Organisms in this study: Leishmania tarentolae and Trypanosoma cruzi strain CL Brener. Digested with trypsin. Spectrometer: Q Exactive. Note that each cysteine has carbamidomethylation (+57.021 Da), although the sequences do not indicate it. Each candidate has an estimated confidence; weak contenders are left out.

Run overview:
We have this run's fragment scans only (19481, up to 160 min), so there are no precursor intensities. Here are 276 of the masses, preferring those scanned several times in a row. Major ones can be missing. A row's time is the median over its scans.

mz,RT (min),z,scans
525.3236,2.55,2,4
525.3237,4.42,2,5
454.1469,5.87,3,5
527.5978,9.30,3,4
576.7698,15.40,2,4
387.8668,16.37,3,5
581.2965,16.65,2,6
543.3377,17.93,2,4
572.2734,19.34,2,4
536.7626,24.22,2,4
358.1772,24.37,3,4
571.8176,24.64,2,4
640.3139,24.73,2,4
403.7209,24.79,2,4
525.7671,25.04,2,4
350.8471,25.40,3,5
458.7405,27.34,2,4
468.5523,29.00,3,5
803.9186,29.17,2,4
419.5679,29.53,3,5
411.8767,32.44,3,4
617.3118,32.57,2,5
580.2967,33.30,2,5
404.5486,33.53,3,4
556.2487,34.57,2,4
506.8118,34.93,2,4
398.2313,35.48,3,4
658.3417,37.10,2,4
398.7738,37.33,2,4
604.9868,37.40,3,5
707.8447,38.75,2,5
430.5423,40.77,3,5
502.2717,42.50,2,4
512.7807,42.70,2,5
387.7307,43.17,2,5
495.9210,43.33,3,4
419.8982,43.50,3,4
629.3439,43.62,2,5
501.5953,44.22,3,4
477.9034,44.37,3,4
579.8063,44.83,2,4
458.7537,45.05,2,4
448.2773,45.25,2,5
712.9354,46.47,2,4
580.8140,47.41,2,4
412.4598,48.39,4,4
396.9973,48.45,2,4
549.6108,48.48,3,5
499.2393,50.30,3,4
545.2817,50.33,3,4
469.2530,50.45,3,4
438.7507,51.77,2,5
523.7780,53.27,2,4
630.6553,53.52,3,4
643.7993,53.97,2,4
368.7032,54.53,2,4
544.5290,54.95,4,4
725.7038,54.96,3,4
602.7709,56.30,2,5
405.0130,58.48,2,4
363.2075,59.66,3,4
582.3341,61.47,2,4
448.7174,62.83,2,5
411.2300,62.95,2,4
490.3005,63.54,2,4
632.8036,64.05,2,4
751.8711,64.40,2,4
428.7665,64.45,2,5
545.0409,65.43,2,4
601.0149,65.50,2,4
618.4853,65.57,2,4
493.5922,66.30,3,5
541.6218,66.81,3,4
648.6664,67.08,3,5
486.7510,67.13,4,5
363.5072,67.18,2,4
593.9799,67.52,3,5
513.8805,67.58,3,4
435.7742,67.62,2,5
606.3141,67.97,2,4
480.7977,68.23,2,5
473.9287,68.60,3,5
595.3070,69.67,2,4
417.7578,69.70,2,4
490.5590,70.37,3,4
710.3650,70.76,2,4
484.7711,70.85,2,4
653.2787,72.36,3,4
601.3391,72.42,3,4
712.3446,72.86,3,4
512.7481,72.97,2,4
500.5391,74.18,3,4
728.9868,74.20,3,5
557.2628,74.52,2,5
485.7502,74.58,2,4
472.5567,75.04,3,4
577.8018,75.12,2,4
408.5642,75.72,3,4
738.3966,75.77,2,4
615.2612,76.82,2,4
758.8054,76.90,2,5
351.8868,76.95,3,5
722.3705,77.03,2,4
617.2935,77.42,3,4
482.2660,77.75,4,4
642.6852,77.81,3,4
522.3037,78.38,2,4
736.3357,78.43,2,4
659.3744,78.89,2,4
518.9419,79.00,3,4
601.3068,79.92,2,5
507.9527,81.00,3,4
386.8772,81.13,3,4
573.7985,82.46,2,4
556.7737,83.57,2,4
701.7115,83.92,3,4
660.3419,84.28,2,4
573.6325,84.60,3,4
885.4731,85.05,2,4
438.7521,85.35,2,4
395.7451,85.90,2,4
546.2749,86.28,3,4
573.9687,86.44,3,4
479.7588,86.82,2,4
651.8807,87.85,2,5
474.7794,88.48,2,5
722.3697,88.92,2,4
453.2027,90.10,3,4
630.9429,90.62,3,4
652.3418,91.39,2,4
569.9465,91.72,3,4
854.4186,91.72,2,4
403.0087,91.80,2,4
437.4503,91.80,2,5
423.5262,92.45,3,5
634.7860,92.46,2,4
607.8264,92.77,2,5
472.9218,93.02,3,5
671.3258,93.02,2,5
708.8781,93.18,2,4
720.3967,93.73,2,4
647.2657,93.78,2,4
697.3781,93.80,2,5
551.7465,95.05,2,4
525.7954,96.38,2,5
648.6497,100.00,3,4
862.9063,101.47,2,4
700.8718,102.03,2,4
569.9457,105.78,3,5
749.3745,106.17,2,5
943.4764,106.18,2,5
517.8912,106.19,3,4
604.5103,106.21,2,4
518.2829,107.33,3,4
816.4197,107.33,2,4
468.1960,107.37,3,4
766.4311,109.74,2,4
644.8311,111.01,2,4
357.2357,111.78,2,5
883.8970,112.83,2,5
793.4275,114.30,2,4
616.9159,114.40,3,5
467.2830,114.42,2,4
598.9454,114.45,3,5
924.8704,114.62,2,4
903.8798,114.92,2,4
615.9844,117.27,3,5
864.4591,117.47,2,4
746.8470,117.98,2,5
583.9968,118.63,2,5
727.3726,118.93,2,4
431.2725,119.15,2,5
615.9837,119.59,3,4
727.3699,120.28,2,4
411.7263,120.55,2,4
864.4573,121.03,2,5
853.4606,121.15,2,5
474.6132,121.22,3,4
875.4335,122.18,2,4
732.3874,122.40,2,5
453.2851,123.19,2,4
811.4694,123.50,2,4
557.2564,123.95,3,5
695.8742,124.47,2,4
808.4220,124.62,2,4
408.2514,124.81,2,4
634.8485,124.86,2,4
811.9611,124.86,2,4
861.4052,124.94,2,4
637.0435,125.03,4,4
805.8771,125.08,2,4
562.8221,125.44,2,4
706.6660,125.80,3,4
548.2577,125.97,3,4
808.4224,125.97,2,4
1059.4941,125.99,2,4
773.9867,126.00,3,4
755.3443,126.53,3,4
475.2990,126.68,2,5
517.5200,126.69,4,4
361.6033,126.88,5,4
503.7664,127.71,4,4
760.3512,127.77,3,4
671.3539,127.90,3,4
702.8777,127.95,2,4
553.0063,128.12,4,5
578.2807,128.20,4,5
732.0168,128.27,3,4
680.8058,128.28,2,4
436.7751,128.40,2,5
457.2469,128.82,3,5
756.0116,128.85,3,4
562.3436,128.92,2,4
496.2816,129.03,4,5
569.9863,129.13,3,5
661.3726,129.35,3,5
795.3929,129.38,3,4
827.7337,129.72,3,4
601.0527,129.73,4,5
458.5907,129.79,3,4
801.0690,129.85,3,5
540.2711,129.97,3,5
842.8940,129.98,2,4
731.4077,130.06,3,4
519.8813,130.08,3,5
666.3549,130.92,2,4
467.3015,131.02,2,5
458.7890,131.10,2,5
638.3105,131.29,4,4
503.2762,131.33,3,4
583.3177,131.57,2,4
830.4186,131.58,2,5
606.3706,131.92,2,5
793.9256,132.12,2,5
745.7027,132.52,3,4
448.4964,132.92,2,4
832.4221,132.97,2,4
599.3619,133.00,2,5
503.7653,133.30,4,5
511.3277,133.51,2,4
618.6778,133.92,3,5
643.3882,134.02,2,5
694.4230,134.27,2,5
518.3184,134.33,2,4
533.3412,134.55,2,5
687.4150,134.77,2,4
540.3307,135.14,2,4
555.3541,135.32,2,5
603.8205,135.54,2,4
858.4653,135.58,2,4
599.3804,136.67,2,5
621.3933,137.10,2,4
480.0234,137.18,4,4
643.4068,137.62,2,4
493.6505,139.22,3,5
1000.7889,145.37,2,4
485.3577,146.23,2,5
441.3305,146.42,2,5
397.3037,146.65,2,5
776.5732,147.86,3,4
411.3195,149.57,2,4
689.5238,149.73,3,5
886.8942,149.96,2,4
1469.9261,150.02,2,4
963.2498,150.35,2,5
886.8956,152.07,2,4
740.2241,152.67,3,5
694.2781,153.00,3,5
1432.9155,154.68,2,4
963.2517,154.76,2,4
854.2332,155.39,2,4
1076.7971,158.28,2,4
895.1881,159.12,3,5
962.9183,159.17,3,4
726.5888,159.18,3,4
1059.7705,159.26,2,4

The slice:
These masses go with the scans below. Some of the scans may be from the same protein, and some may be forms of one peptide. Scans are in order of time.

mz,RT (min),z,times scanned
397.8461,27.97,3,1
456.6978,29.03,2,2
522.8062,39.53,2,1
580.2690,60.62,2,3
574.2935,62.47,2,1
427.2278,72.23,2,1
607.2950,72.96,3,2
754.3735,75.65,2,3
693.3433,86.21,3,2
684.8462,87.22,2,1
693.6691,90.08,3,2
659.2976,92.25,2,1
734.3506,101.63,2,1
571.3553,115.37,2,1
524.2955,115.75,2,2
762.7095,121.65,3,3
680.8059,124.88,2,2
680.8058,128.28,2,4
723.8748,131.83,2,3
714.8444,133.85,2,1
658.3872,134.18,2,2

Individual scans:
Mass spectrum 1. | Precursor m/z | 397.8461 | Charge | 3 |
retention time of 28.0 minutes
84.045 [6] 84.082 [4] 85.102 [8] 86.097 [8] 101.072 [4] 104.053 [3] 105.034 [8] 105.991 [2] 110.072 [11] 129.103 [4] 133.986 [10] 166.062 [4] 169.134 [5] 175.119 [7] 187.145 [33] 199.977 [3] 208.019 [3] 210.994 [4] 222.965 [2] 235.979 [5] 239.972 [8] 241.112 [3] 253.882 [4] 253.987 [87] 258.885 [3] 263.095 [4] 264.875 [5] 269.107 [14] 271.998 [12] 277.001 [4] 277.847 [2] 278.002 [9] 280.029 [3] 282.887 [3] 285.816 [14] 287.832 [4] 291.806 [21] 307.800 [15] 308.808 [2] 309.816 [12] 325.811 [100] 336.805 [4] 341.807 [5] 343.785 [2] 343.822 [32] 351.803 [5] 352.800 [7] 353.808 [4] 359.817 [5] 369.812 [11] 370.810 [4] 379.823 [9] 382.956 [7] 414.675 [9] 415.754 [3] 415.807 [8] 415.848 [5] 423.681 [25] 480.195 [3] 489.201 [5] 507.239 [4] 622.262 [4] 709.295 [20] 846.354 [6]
Matches:
1. TLMHSDCTAR [confident, 99%]
Source protein: Uncharacterized protein (Tc00.1047053506367.140, Q4DFW2, Trypanosoma cruzi)
Fragment assignments: a2 at 187.15; y7(2+) at 423.68; y6 at 709.30; imm. H at 110.07; y7-H2O(2+) at 414.68; imm. L/I at 86.10; y1 at 175.12; y7 at 846.35; y8(2+) at 489.20; y5 at 622.26; y4 at 507.24; y8-H2O(2+) at 480.20; imm. M at 104.05

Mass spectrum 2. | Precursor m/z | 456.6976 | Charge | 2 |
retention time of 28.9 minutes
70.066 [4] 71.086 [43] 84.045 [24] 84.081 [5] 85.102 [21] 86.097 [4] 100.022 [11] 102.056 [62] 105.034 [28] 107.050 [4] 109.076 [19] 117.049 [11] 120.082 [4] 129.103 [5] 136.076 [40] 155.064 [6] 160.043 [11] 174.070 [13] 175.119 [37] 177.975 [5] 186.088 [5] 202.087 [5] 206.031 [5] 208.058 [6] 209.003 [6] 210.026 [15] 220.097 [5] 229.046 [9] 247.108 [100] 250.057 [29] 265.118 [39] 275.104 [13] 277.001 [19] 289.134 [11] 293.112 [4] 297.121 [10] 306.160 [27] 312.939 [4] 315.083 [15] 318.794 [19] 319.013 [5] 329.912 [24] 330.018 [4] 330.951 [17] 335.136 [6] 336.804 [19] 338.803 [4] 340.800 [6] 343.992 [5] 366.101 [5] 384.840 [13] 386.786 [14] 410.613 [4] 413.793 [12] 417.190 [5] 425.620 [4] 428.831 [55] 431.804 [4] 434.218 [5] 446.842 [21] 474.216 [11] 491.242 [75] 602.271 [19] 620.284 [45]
Matches:
1. EYEGQMR [fairly confident, 90%]
Source protein: Transketolase-like pyrimidine-binding domain-containing protein (ECC02_003655, A0A7J6YAD1, Trypanosoma cruzi)
Fragment assignments: y4 at 491.24; a1 at 102.06; y5 at 620.28; imm. Y at 136.08; a2 at 265.12; y1 at 175.12; y2 at 306.16; imm. E-H2O at 84.05; y5-H2O at 602.27; b2-H2O at 275.10; y2-NH3 at 289.13; y4-NH3 at 474.22; y3 at 434.22; y3-NH3 at 417.19; b2 at 293.11

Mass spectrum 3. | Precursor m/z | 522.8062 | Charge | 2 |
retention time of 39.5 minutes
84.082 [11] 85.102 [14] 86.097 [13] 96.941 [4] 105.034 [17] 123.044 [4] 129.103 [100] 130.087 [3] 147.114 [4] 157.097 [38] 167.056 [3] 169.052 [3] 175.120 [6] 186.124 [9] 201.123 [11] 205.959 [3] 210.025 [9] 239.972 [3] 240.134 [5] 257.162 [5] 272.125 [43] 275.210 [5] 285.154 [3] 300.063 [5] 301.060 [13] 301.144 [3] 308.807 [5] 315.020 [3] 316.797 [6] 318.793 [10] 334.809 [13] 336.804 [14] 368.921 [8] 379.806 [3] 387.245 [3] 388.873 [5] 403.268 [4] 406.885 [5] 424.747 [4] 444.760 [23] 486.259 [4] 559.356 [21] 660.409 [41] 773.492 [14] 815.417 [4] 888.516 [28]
Matches:
1. GVDLTGVQKK [confident, 99%]
Source protein: Large ribosomal subunit protein eL18 (RPL18, Q4DZP2, Trypanosoma cruzi)
Fragment assignments: a2 at 129.10; b3 at 272.13; y6 at 660.41; b2 at 157.10; y8 at 888.52; y8(2+) at 444.76; y5 at 559.36; y7 at 773.49; imm. L/I at 86.10; imm. K-NH3 at 84.08; int QK at 257.16; y2 at 275.21; y1 at 147.11; y3 at 403.27; b5 at 486.26; y7(2+) at 387.25; int GVQ at 285.15; y1-NH3 at 130.09

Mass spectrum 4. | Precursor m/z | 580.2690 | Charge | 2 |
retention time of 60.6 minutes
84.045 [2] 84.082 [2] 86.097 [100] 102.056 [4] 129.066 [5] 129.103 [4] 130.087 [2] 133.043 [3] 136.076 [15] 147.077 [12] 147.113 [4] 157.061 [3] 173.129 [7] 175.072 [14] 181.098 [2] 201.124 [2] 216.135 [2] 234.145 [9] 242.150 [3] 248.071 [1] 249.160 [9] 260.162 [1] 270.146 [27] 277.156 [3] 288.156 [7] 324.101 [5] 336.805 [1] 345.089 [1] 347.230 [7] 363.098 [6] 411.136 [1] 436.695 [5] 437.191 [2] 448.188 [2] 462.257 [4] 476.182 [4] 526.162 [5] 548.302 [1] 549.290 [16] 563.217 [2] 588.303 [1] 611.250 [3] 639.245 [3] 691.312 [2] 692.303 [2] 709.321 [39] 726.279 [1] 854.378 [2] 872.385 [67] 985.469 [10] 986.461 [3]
Matches:
1. SSIYCSDLSK [confident, 99%]
Source protein: Transketolase-like pyrimidine-binding domain-containing protein (ECC02_003655, A0A7J6YAD1, Trypanosoma cruzi)
Fragment assignments: imm. L/I at 86.10; y7 at 872.39; y6 at 709.32; b3-H2O at 270.15; y5 at 549.29; imm. Y at 136.08; b2 at 175.07; a2 at 147.08; y8 at 985.47; int IY-CO at 249.16; y2 at 234.15; y3 at 347.23; int SI-CO at 173.13; b3 at 288.16; int CSD at 363.10; y7(2+) at 436.70; int YCSD at 526.16; int YC at 324.10; y1-H2O at 129.10; y4 at 462.26; y1 at 147.11; int CSDL at 476.18; b5 at 611.25; b2-H2O at 157.06; int IY at 277.16; imm. C(cam) at 133.04; int SI at 201.12; y7-H2O at 854.38; imm. K-NH3 at 84.08; y6-H2O at 691.31; y2-H2O at 216.14; y1-NH3 at 130.09; a3 at 260.16; int CSD-H2O at 345.09; int YCS at 411.14; int CS at 248.07

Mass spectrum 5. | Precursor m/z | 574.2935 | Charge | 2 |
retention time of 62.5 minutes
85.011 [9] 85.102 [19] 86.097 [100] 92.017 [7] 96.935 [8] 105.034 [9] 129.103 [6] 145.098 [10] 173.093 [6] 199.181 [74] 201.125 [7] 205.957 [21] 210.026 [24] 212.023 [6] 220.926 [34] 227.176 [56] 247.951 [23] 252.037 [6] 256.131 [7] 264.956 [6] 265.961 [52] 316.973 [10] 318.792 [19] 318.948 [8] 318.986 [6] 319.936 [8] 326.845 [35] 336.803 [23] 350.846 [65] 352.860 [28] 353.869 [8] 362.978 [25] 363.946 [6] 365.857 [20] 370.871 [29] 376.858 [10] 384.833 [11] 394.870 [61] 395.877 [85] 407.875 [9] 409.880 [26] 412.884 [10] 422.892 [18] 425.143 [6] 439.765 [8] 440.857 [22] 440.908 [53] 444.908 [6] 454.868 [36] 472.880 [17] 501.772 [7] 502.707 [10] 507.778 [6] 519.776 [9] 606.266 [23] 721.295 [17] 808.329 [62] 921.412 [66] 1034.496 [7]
Matches:
1. ILLSDSSCPR [confident, 99%]
Source protein: Uncharacterized protein (Tc00.1047053506367.140, Q4DFW2, Trypanosoma cruzi)
Fragment assignments: imm. L/I at 86.10; a2 at 199.18; y8 at 921.41; y7 at 808.33; b2 at 227.18; y5 at 606.27; y6 at 721.30; y9 at 1034.50

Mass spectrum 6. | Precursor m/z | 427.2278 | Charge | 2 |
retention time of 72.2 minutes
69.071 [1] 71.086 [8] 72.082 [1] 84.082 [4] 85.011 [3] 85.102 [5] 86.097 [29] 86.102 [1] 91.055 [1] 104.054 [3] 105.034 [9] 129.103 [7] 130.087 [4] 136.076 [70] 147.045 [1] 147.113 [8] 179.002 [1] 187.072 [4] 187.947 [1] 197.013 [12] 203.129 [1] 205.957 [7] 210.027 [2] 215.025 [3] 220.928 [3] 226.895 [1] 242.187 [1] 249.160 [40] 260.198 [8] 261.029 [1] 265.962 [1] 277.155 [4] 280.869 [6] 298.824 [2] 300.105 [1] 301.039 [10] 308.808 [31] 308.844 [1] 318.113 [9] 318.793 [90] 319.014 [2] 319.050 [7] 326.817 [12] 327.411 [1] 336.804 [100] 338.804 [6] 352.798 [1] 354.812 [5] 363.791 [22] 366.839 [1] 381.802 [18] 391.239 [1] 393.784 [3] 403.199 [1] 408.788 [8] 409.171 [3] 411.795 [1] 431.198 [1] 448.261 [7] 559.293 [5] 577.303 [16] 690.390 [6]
Matches:
1. YIEGMLK [confident, 99%]
Source protein: Transketolase-like pyrimidine-binding domain-containing protein (ECC02_003655, A0A7J6YAD1, Trypanosoma cruzi)
Fragment assignments: imm. Y at 136.08; a2 at 249.16; imm. L/I at 86.10; y5 at 577.30; int EGM at 318.11; y1 at 147.11; y2 at 260.20; y1-H2O at 129.10; y4 at 448.26; y6 at 690.39; y5-H2O at 559.29; b2 at 277.16; imm. K-NH3 at 84.08; y1-NH3 at 130.09; imm. M at 104.05; y3 at 391.24; int IEGM at 431.20; int EGM-H2O at 300.11; y2-H2O at 242.19

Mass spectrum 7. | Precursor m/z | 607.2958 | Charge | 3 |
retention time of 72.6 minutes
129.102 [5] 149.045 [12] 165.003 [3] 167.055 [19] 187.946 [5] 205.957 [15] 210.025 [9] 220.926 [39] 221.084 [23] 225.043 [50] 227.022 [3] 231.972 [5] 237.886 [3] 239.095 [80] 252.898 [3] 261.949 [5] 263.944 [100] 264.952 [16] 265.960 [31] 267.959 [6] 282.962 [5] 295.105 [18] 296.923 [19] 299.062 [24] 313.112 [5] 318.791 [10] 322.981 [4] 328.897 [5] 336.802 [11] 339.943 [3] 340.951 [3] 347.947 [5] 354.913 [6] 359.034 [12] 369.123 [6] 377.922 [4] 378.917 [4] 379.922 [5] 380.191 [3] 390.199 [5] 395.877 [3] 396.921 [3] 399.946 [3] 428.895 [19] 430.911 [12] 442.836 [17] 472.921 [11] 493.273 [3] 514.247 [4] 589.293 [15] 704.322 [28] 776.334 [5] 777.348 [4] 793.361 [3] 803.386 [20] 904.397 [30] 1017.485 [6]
Matches:
1. KPCQFDQIVDAQNEK [fairly confident, 90%]
Source protein: Transketolase-like pyrimidine-binding domain-containing protein (ECC02_003655, A0A7J6YAD1, Trypanosoma cruzi)
Fragment assignments: b7 at 904.40; y6 at 704.32; y7 at 803.39; y5 at 589.29; b8 at 1017.49; y1-H2O at 129.10; b6 at 776.33; y3 at 390.20; b4 at 514.25

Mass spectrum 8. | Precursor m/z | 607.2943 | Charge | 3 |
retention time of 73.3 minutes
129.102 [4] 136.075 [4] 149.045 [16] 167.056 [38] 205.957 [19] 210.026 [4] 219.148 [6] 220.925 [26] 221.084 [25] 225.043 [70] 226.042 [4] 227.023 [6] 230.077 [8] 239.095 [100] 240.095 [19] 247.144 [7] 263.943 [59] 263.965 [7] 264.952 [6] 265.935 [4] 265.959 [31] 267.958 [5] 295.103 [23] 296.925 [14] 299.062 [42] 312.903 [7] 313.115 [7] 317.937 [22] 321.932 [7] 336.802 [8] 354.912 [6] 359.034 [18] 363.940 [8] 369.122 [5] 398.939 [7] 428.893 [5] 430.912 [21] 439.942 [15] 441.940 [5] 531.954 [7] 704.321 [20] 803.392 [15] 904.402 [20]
Same precursor as scan 7. Shared peaks include that scan's b7, y6 and y7.
Matches:
1. KPCQFDQIVDAQNEK [tentative, 60%]
Source protein: Transketolase-like pyrimidine-binding domain-containing protein (ECC02_003655, A0A7J6YAD1, Trypanosoma cruzi), if the peptide is right
Fragment assignments: b7 at 904.40; y6 at 704.32; y7 at 803.39; y1-H2O at 129.10

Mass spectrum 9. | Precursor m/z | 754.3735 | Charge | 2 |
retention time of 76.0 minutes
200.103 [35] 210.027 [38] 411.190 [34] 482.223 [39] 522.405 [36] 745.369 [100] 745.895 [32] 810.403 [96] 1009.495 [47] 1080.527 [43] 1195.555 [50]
Matches:
1. QALDAAQSSQDFVK [fairly confident, 90%]
Source protein: Transketolase-like pyrimidine-binding domain-containing protein (ECC02_003655, A0A7J6YAD1, Trypanosoma cruzi)
Fragment assignments: parent-H2O(2+) at 745.37; y7 at 810.40; y11 at 1195.56; y9 at 1009.50; y10 at 1080.53; b5-NH3 at 482.22; b2 at 200.10; b4-NH3 at 411.19

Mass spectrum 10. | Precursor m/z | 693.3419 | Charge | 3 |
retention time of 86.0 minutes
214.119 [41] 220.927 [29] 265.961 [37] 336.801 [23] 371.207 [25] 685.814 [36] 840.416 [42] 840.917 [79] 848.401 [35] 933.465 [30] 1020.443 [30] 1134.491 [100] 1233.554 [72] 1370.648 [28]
Matches:
1. VNNAPVLHVNGDDVEACVR [fairly confident, 90%]
Source protein: Transketolase-like pyrimidine-binding domain-containing protein (ECC02_003655, A0A7J6YAD1, Trypanosoma cruzi)
Fragment assignments: y10 at 1134.49; y15(2+) M+1 at 840.92; y11 at 1233.55; y15(2+) at 840.42; b2 at 214.12; y12(2+) at 685.81; y7 at 848.40; y9 at 1020.44

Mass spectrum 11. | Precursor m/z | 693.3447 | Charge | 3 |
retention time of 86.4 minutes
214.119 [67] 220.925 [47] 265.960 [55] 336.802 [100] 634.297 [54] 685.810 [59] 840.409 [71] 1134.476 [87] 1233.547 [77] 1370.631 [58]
The same precursor as scan 10 and at about the same time. Shared peaks include scan 10's b2, y10, y11, y12(2+) and y15(2+).
Matches:
1. VNNAPVLHVNGDDVEACVR [fairly confident, 90%]
Source protein: Transketolase-like pyrimidine-binding domain-containing protein (ECC02_003655, A0A7J6YAD1, Trypanosoma cruzi)
Fragment assignments: y10 at 1134.48; y11 at 1233.55; y15(2+) at 840.41; b2 at 214.12; y12(2+) at 685.81; y12 at 1370.63; y5 at 634.30

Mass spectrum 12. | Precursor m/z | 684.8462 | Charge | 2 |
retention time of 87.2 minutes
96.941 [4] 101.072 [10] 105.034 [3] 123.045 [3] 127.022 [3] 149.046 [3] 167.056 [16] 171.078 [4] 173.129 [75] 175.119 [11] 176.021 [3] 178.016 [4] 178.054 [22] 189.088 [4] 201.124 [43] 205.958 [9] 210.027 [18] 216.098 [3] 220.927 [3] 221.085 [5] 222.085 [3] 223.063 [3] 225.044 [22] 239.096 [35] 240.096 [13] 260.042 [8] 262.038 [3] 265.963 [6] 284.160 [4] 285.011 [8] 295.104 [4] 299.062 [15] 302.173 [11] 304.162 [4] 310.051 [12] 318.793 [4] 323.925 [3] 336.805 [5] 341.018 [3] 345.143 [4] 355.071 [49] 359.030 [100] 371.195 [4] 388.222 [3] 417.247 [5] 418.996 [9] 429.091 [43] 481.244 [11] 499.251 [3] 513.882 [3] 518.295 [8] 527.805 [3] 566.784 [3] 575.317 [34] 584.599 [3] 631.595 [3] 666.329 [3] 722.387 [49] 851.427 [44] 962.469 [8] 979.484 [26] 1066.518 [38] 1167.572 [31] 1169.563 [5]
Matches:
1. SLTSQEFGTIER selected as M+1 [confident, 99%]
Source protein: Uncharacterized protein (Tc00.1047053506367.140, Q4DFW2, Trypanosoma cruzi)
Fragment assignments: a2 at 173.13; y6 at 722.39; y7 at 851.43; b2 at 201.12; y9 at 1066.52; y5 at 575.32; y10 at 1167.57; y8 at 979.48; y1 at 175.12; y8-H2O(2+) at 481.24; b3 at 302.17; imm. Q at 101.07; y4 at 518.30; y8-NH3 at 962.47; y3 at 417.25; int TS-H2O at 171.08; int TS at 189.09; b4-H2O at 371.20; y2 at 304.16; b3-H2O at 284.16; int SQE at 345.14; b5-H2O at 499.25; int SQ at 216.10

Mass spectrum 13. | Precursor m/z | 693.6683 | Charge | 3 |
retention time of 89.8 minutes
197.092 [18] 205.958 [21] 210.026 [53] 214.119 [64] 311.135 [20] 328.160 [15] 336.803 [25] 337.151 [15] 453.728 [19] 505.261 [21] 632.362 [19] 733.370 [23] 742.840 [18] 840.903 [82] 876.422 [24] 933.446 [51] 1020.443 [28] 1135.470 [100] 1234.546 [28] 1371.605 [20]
Relative to scan 11, the neutral mass is about 0.97 Da heavier. Recurring here: scan 11's b2. Shifted by that mass, divided by the ion's charge: that scan's y10 to 1135.47, y12 to 1371.61, y15(2+) to 840.90.
Matches:
1. VNNAPVLHVN[Deamidated]GDDVEACVR [confident, 99%]
Source protein: Transketolase-like pyrimidine-binding domain-containing protein (ECC02_003655, A0A7J6YAD1, Trypanosoma cruzi)
Fragment assignments: y10 at 1135.47; y15(2+) at 840.90; b2 at 214.12; y17(2+) at 933.45; y11 at 1234.55; y9 at 1020.44; y16(2+) at 876.42; y6 at 733.37; y4 at 505.26; y12 at 1371.61; b3-NH3 at 311.14; b2-NH3 at 197.09; y13(2+) at 742.84; b3 at 328.16

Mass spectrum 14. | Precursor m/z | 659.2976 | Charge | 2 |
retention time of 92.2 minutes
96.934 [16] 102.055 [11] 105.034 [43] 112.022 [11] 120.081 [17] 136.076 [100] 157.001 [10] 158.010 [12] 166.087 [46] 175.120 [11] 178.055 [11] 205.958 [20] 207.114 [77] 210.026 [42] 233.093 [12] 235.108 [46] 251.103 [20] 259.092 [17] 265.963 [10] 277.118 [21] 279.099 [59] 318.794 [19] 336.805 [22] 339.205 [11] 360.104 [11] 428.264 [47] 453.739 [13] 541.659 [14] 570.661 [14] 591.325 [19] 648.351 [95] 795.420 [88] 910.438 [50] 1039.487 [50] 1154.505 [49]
Matches:
1. YDEDFGYGPVR [fairly confident, 90%]
Source protein: Uncharacterized protein (Tc00.1047053506367.140, Q4DFW2, Trypanosoma cruzi)
Fragment assignments: imm. Y at 136.08; y6 at 648.35; y7 at 795.42; b2 at 279.10; y9 at 1039.49; y8 at 910.44; y10 at 1154.51; y4 at 428.26; a2 at 251.10; y5 at 591.33; imm. F at 120.08; y1 at 175.12; imm. E at 102.06; int DED at 360.10

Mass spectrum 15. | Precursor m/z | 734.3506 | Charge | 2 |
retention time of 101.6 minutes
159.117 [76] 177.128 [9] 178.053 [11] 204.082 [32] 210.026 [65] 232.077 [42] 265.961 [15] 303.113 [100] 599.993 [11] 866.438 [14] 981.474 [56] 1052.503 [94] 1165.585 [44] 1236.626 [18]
Matches:
1. CAALADMASTISTR [fairly confident, 90%]
Source protein: Uncharacterized protein (Tc00.1047053506367.140, Q4DFW2, Trypanosoma cruzi)
Fragment assignments: b3 at 303.11; y10 at 1052.50; y9 at 981.47; y11 at 1165.59; b2 at 232.08; a2 at 204.08; y12 at 1236.63; y8 at 866.44

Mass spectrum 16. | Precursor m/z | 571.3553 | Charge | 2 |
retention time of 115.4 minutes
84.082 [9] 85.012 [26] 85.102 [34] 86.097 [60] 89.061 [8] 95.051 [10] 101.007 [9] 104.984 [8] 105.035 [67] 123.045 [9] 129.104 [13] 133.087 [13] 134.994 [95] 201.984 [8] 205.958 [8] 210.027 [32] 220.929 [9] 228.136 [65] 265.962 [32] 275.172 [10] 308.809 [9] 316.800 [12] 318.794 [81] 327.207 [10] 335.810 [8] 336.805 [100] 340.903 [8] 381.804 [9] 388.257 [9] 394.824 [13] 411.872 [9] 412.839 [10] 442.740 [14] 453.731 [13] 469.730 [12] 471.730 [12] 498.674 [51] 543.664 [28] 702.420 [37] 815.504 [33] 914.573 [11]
Matches:
1. LNVLSNILQK [confident, 99%]
Source protein: Transketolase-like pyrimidine-binding domain-containing protein (ECC02_003655, A0A7J6YAD1, Trypanosoma cruzi)
Fragment assignments: b2 at 228.14; imm. L/I at 86.10; y6 at 702.42; y7 at 815.50; y1-H2O at 129.10; y8 at 914.57; y2 at 275.17; b3 at 327.21; y3 at 388.26; imm. K-NH3 at 84.08

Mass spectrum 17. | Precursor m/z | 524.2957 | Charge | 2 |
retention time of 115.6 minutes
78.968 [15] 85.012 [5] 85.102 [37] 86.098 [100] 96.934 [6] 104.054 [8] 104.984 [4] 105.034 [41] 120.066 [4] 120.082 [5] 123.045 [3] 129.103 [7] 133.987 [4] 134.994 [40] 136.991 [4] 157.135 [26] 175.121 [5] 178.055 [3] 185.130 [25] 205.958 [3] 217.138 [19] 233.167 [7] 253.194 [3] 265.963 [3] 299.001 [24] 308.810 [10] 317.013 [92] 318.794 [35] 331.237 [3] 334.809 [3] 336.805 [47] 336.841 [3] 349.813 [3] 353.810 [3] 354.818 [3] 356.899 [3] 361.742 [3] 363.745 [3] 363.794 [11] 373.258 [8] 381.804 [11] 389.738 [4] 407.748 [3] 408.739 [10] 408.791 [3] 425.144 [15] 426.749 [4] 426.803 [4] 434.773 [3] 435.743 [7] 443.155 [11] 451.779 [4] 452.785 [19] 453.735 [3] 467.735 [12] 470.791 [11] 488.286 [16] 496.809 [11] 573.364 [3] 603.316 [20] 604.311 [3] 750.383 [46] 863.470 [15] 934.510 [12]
Matches:
1. LAIFDDVVR [confident, 99%]
Source protein: Transketolase-like pyrimidine-binding domain-containing protein (ECC02_003655, A0A7J6YAD1, Trypanosoma cruzi)
Fragment assignments: imm. L/I at 86.10; y6 at 750.38; a2 at 157.14; b2 at 185.13; y5 at 603.32; y4 at 488.29; y7 at 863.47; y8 at 934.51; y3 at 373.26; y1 at 175.12; imm. F at 120.08

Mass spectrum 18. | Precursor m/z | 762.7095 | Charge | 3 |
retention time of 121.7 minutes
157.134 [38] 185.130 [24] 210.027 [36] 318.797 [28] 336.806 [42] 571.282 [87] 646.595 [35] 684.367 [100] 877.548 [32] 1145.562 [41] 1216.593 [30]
Matches:
1. AIIQTANDNEATSCILGMAHR [fairly confident, 90%]
Source protein: Transketolase-like pyrimidine-binding domain-containing protein (ECC02_003655, A0A7J6YAD1, Trypanosoma cruzi)
Fragment assignments: y6 at 684.37; y5 at 571.28; y10 at 1145.56; a2 at 157.13; y11 at 1216.59; b2 at 185.13

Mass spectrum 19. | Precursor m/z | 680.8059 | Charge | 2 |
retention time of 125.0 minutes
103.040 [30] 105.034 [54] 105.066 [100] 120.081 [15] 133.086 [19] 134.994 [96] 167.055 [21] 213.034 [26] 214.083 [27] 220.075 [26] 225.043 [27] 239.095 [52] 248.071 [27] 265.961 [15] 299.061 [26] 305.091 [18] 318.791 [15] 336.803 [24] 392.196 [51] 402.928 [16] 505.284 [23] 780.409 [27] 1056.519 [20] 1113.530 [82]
Matches:
1. SCGFEQFLNMK [confident, 99%]
Source protein: a variant or close relative of Transketolase-like pyrimidine-binding domain-containing protein (ECC02_003655, A0A7J6YAD1, Trypanosoma cruzi)
Fragment assignments: y9 at 1113.53; y3 at 392.20; b2 at 248.07; y6 at 780.41; a2 at 220.08; y4 at 505.28; y8 at 1056.52; b3 at 305.09; imm. F at 120.08

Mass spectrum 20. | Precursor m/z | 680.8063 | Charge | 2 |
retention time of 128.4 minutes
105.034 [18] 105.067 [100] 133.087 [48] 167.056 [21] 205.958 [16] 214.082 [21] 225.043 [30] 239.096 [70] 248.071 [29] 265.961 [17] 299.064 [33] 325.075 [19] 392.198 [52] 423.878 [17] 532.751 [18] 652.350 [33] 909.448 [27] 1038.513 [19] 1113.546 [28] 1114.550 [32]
Same precursor as scan 19, but 3 min later. Recurring here: scan 19's b2, y3 and y9.
Matches:
1. SCGFEQFLNMK [fairly confident, 90%]
Source protein: a variant or close relative of Transketolase-like pyrimidine-binding domain-containing protein (ECC02_003655, A0A7J6YAD1, Trypanosoma cruzi)
Fragment assignments: y3 at 392.20; y5 at 652.35; y9 M+1 at 1114.55; b2 at 248.07; y9 at 1113.55; y7 at 909.45; y8-H2O at 1038.51

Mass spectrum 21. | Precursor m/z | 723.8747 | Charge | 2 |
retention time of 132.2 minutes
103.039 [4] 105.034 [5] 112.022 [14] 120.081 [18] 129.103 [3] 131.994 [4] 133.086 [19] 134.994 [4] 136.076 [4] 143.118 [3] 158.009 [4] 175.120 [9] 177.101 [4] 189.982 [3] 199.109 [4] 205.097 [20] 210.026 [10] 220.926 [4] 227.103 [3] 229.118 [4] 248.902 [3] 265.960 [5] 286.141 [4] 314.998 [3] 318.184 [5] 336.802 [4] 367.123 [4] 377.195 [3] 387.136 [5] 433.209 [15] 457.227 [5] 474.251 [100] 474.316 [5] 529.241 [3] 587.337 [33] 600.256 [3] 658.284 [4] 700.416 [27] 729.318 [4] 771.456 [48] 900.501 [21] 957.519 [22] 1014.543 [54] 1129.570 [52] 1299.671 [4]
Matches:
1. FGLDGGEALIPAMR [confident, 99%]
Source protein: Transketolase-like pyrimidine-binding domain-containing protein (ECC02_003655, A0A7J6YAD1, Trypanosoma cruzi)
Fragment assignments: y4 at 474.25; y10 at 1014.54; y11 at 1129.57; y7 at 771.46; y5 at 587.34; y6 at 700.42; y9 at 957.52; y8 at 900.50; b2 at 205.10; imm. F at 120.08; b4 at 433.21; y1 at 175.12; b3 at 318.18; y4-NH3 at 457.23; int GLD at 286.14; y13 at 1299.67; b8-H2O at 729.32; b7-H2O at 658.28; a2 at 177.10; int LD at 229.12; b6-H2O at 529.24; y3 at 377.20

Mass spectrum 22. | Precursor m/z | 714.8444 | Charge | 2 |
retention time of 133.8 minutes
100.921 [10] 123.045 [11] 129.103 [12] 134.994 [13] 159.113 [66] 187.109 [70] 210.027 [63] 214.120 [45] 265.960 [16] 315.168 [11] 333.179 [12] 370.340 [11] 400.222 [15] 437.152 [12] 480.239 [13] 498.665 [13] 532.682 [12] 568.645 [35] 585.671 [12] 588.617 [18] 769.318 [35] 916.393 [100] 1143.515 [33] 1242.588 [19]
Matches:
1. SVVNIFCEFEGK [confident, 99%]
Source protein: Transketolase-like pyrimidine-binding domain-containing protein (ECC02_003655, A0A7J6YAD1, Trypanosoma cruzi)
Fragment assignments: y7 at 916.39; b2 at 187.11; a2 at 159.11; int VN at 214.12; y6 at 769.32; y9 at 1143.52; y10 at 1242.59; b4 at 400.22; y4 at 480.24; y1-H2O at 129.10; int FCE at 437.15; y3 at 333.18; y3-H2O at 315.17

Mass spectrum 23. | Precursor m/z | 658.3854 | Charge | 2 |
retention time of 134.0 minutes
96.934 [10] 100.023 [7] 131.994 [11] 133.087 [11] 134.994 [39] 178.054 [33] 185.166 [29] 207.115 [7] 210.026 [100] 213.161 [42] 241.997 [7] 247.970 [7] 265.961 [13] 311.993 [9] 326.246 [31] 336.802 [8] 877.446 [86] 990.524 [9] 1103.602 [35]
Matches:
1. IVLLPFSEEIR [fairly confident, 90%]
Source protein: Uncharacterized protein (Tc00.1047053506367.140, Q4DFW2, Trypanosoma cruzi)
Fragment assignments: y7 at 877.45; b2 at 213.16; y9 at 1103.60; b3 at 326.25; a2 at 185.17; y8 at 990.52

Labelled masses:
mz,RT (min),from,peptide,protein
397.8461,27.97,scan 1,TLMHSDCTAR,Uncharacterized protein (Q4DFW2)
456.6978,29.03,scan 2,EYEGQMR,Transketolase-like pyrimidine-binding domain-containing protein (A0A7J6YAD1)
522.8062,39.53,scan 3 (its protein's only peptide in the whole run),GVDLTGVQKK,RPL18 (rests on one peptide)
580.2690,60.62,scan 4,SSIYCSDLSK,Transketolase-like pyrimidine-binding domain-containing protein (A0A7J6YAD1)
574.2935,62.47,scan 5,ILLSDSSCPR,Uncharacterized protein (Q4DFW2)
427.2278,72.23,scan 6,YIEGMLK,Transketolase-like pyrimidine-binding domain-containing protein (A0A7J6YAD1)
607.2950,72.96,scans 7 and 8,KPCQFDQIVDAQNEK,Transketolase-like pyrimidine-binding domain-containing protein (A0A7J6YAD1)
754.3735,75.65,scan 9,QALDAAQSSQDFVK,Transketolase-like pyrimidine-binding domain-containing protein (A0A7J6YAD1)
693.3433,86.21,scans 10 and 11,VNNAPVLHVNGDDVEACVR,Transketolase-like pyrimidine-binding domain-containing protein (A0A7J6YAD1)
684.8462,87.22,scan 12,SLTSQEFGTIER selected as M+1,Uncharacterized protein (Q4DFW2)
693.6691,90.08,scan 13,VNNAPVLHVN[Deamidated]GDDVEACVR,Transketolase-like pyrimidine-binding domain-containing protein (A0A7J6YAD1)
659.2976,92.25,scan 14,YDEDFGYGPVR,Uncharacterized protein (Q4DFW2)
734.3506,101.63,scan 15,CAALADMASTISTR,Uncharacterized protein (Q4DFW2)
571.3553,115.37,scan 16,LNVLSNILQK,Transketolase-like pyrimidine-binding domain-containing protein (A0A7J6YAD1)
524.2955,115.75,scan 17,LAIFDDVVR,Transketolase-like pyrimidine-binding domain-containing protein (A0A7J6YAD1)
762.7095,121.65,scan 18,AIIQTANDNEATSCILGMAHR,Transketolase-like pyrimidine-binding domain-containing protein (A0A7J6YAD1)
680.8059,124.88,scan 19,SCGFEQFLNMK,a variant or close relative of Transketolase-like pyrimidine-binding domain-containing protein (A0A7J6YAD1)
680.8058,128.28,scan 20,SCGFEQFLNMK,a variant or close relative of Transketolase-like pyrimidine-binding domain-containing protein (A0A7J6YAD1)
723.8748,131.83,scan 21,FGLDGGEALIPAMR,Transketolase-like pyrimidine-binding domain-containing protein (A0A7J6YAD1)
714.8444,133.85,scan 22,SVVNIFCEFEGK,Transketolase-like pyrimidine-binding domain-containing protein (A0A7J6YAD1)
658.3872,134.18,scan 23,IVLLPFSEEIR,Uncharacterized protein (Q4DFW2)

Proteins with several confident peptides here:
- Scans 1, 5, 12, 14, 15 and 23: 6 peptides of Uncharacterized protein (Tc00.1047053506367.140, Q4DFW2, Trypanosoma cruzi). These scans cover residues 55-65, 170-183, 374-385, 403-412, 646-656 and 688-697 of its 824 residues.
- Scans 2, 4, 6, 7, 9, 10, 11, 13, 16, 17, 18, 19, 20, 21 and 22: 12 peptides of Transketolase-like pyrimidine-binding domain-containing protein (ECC02_003655, A0A7J6YAD1, Trypanosoma cruzi) or of its close relatives. Scan 8 may belong here too.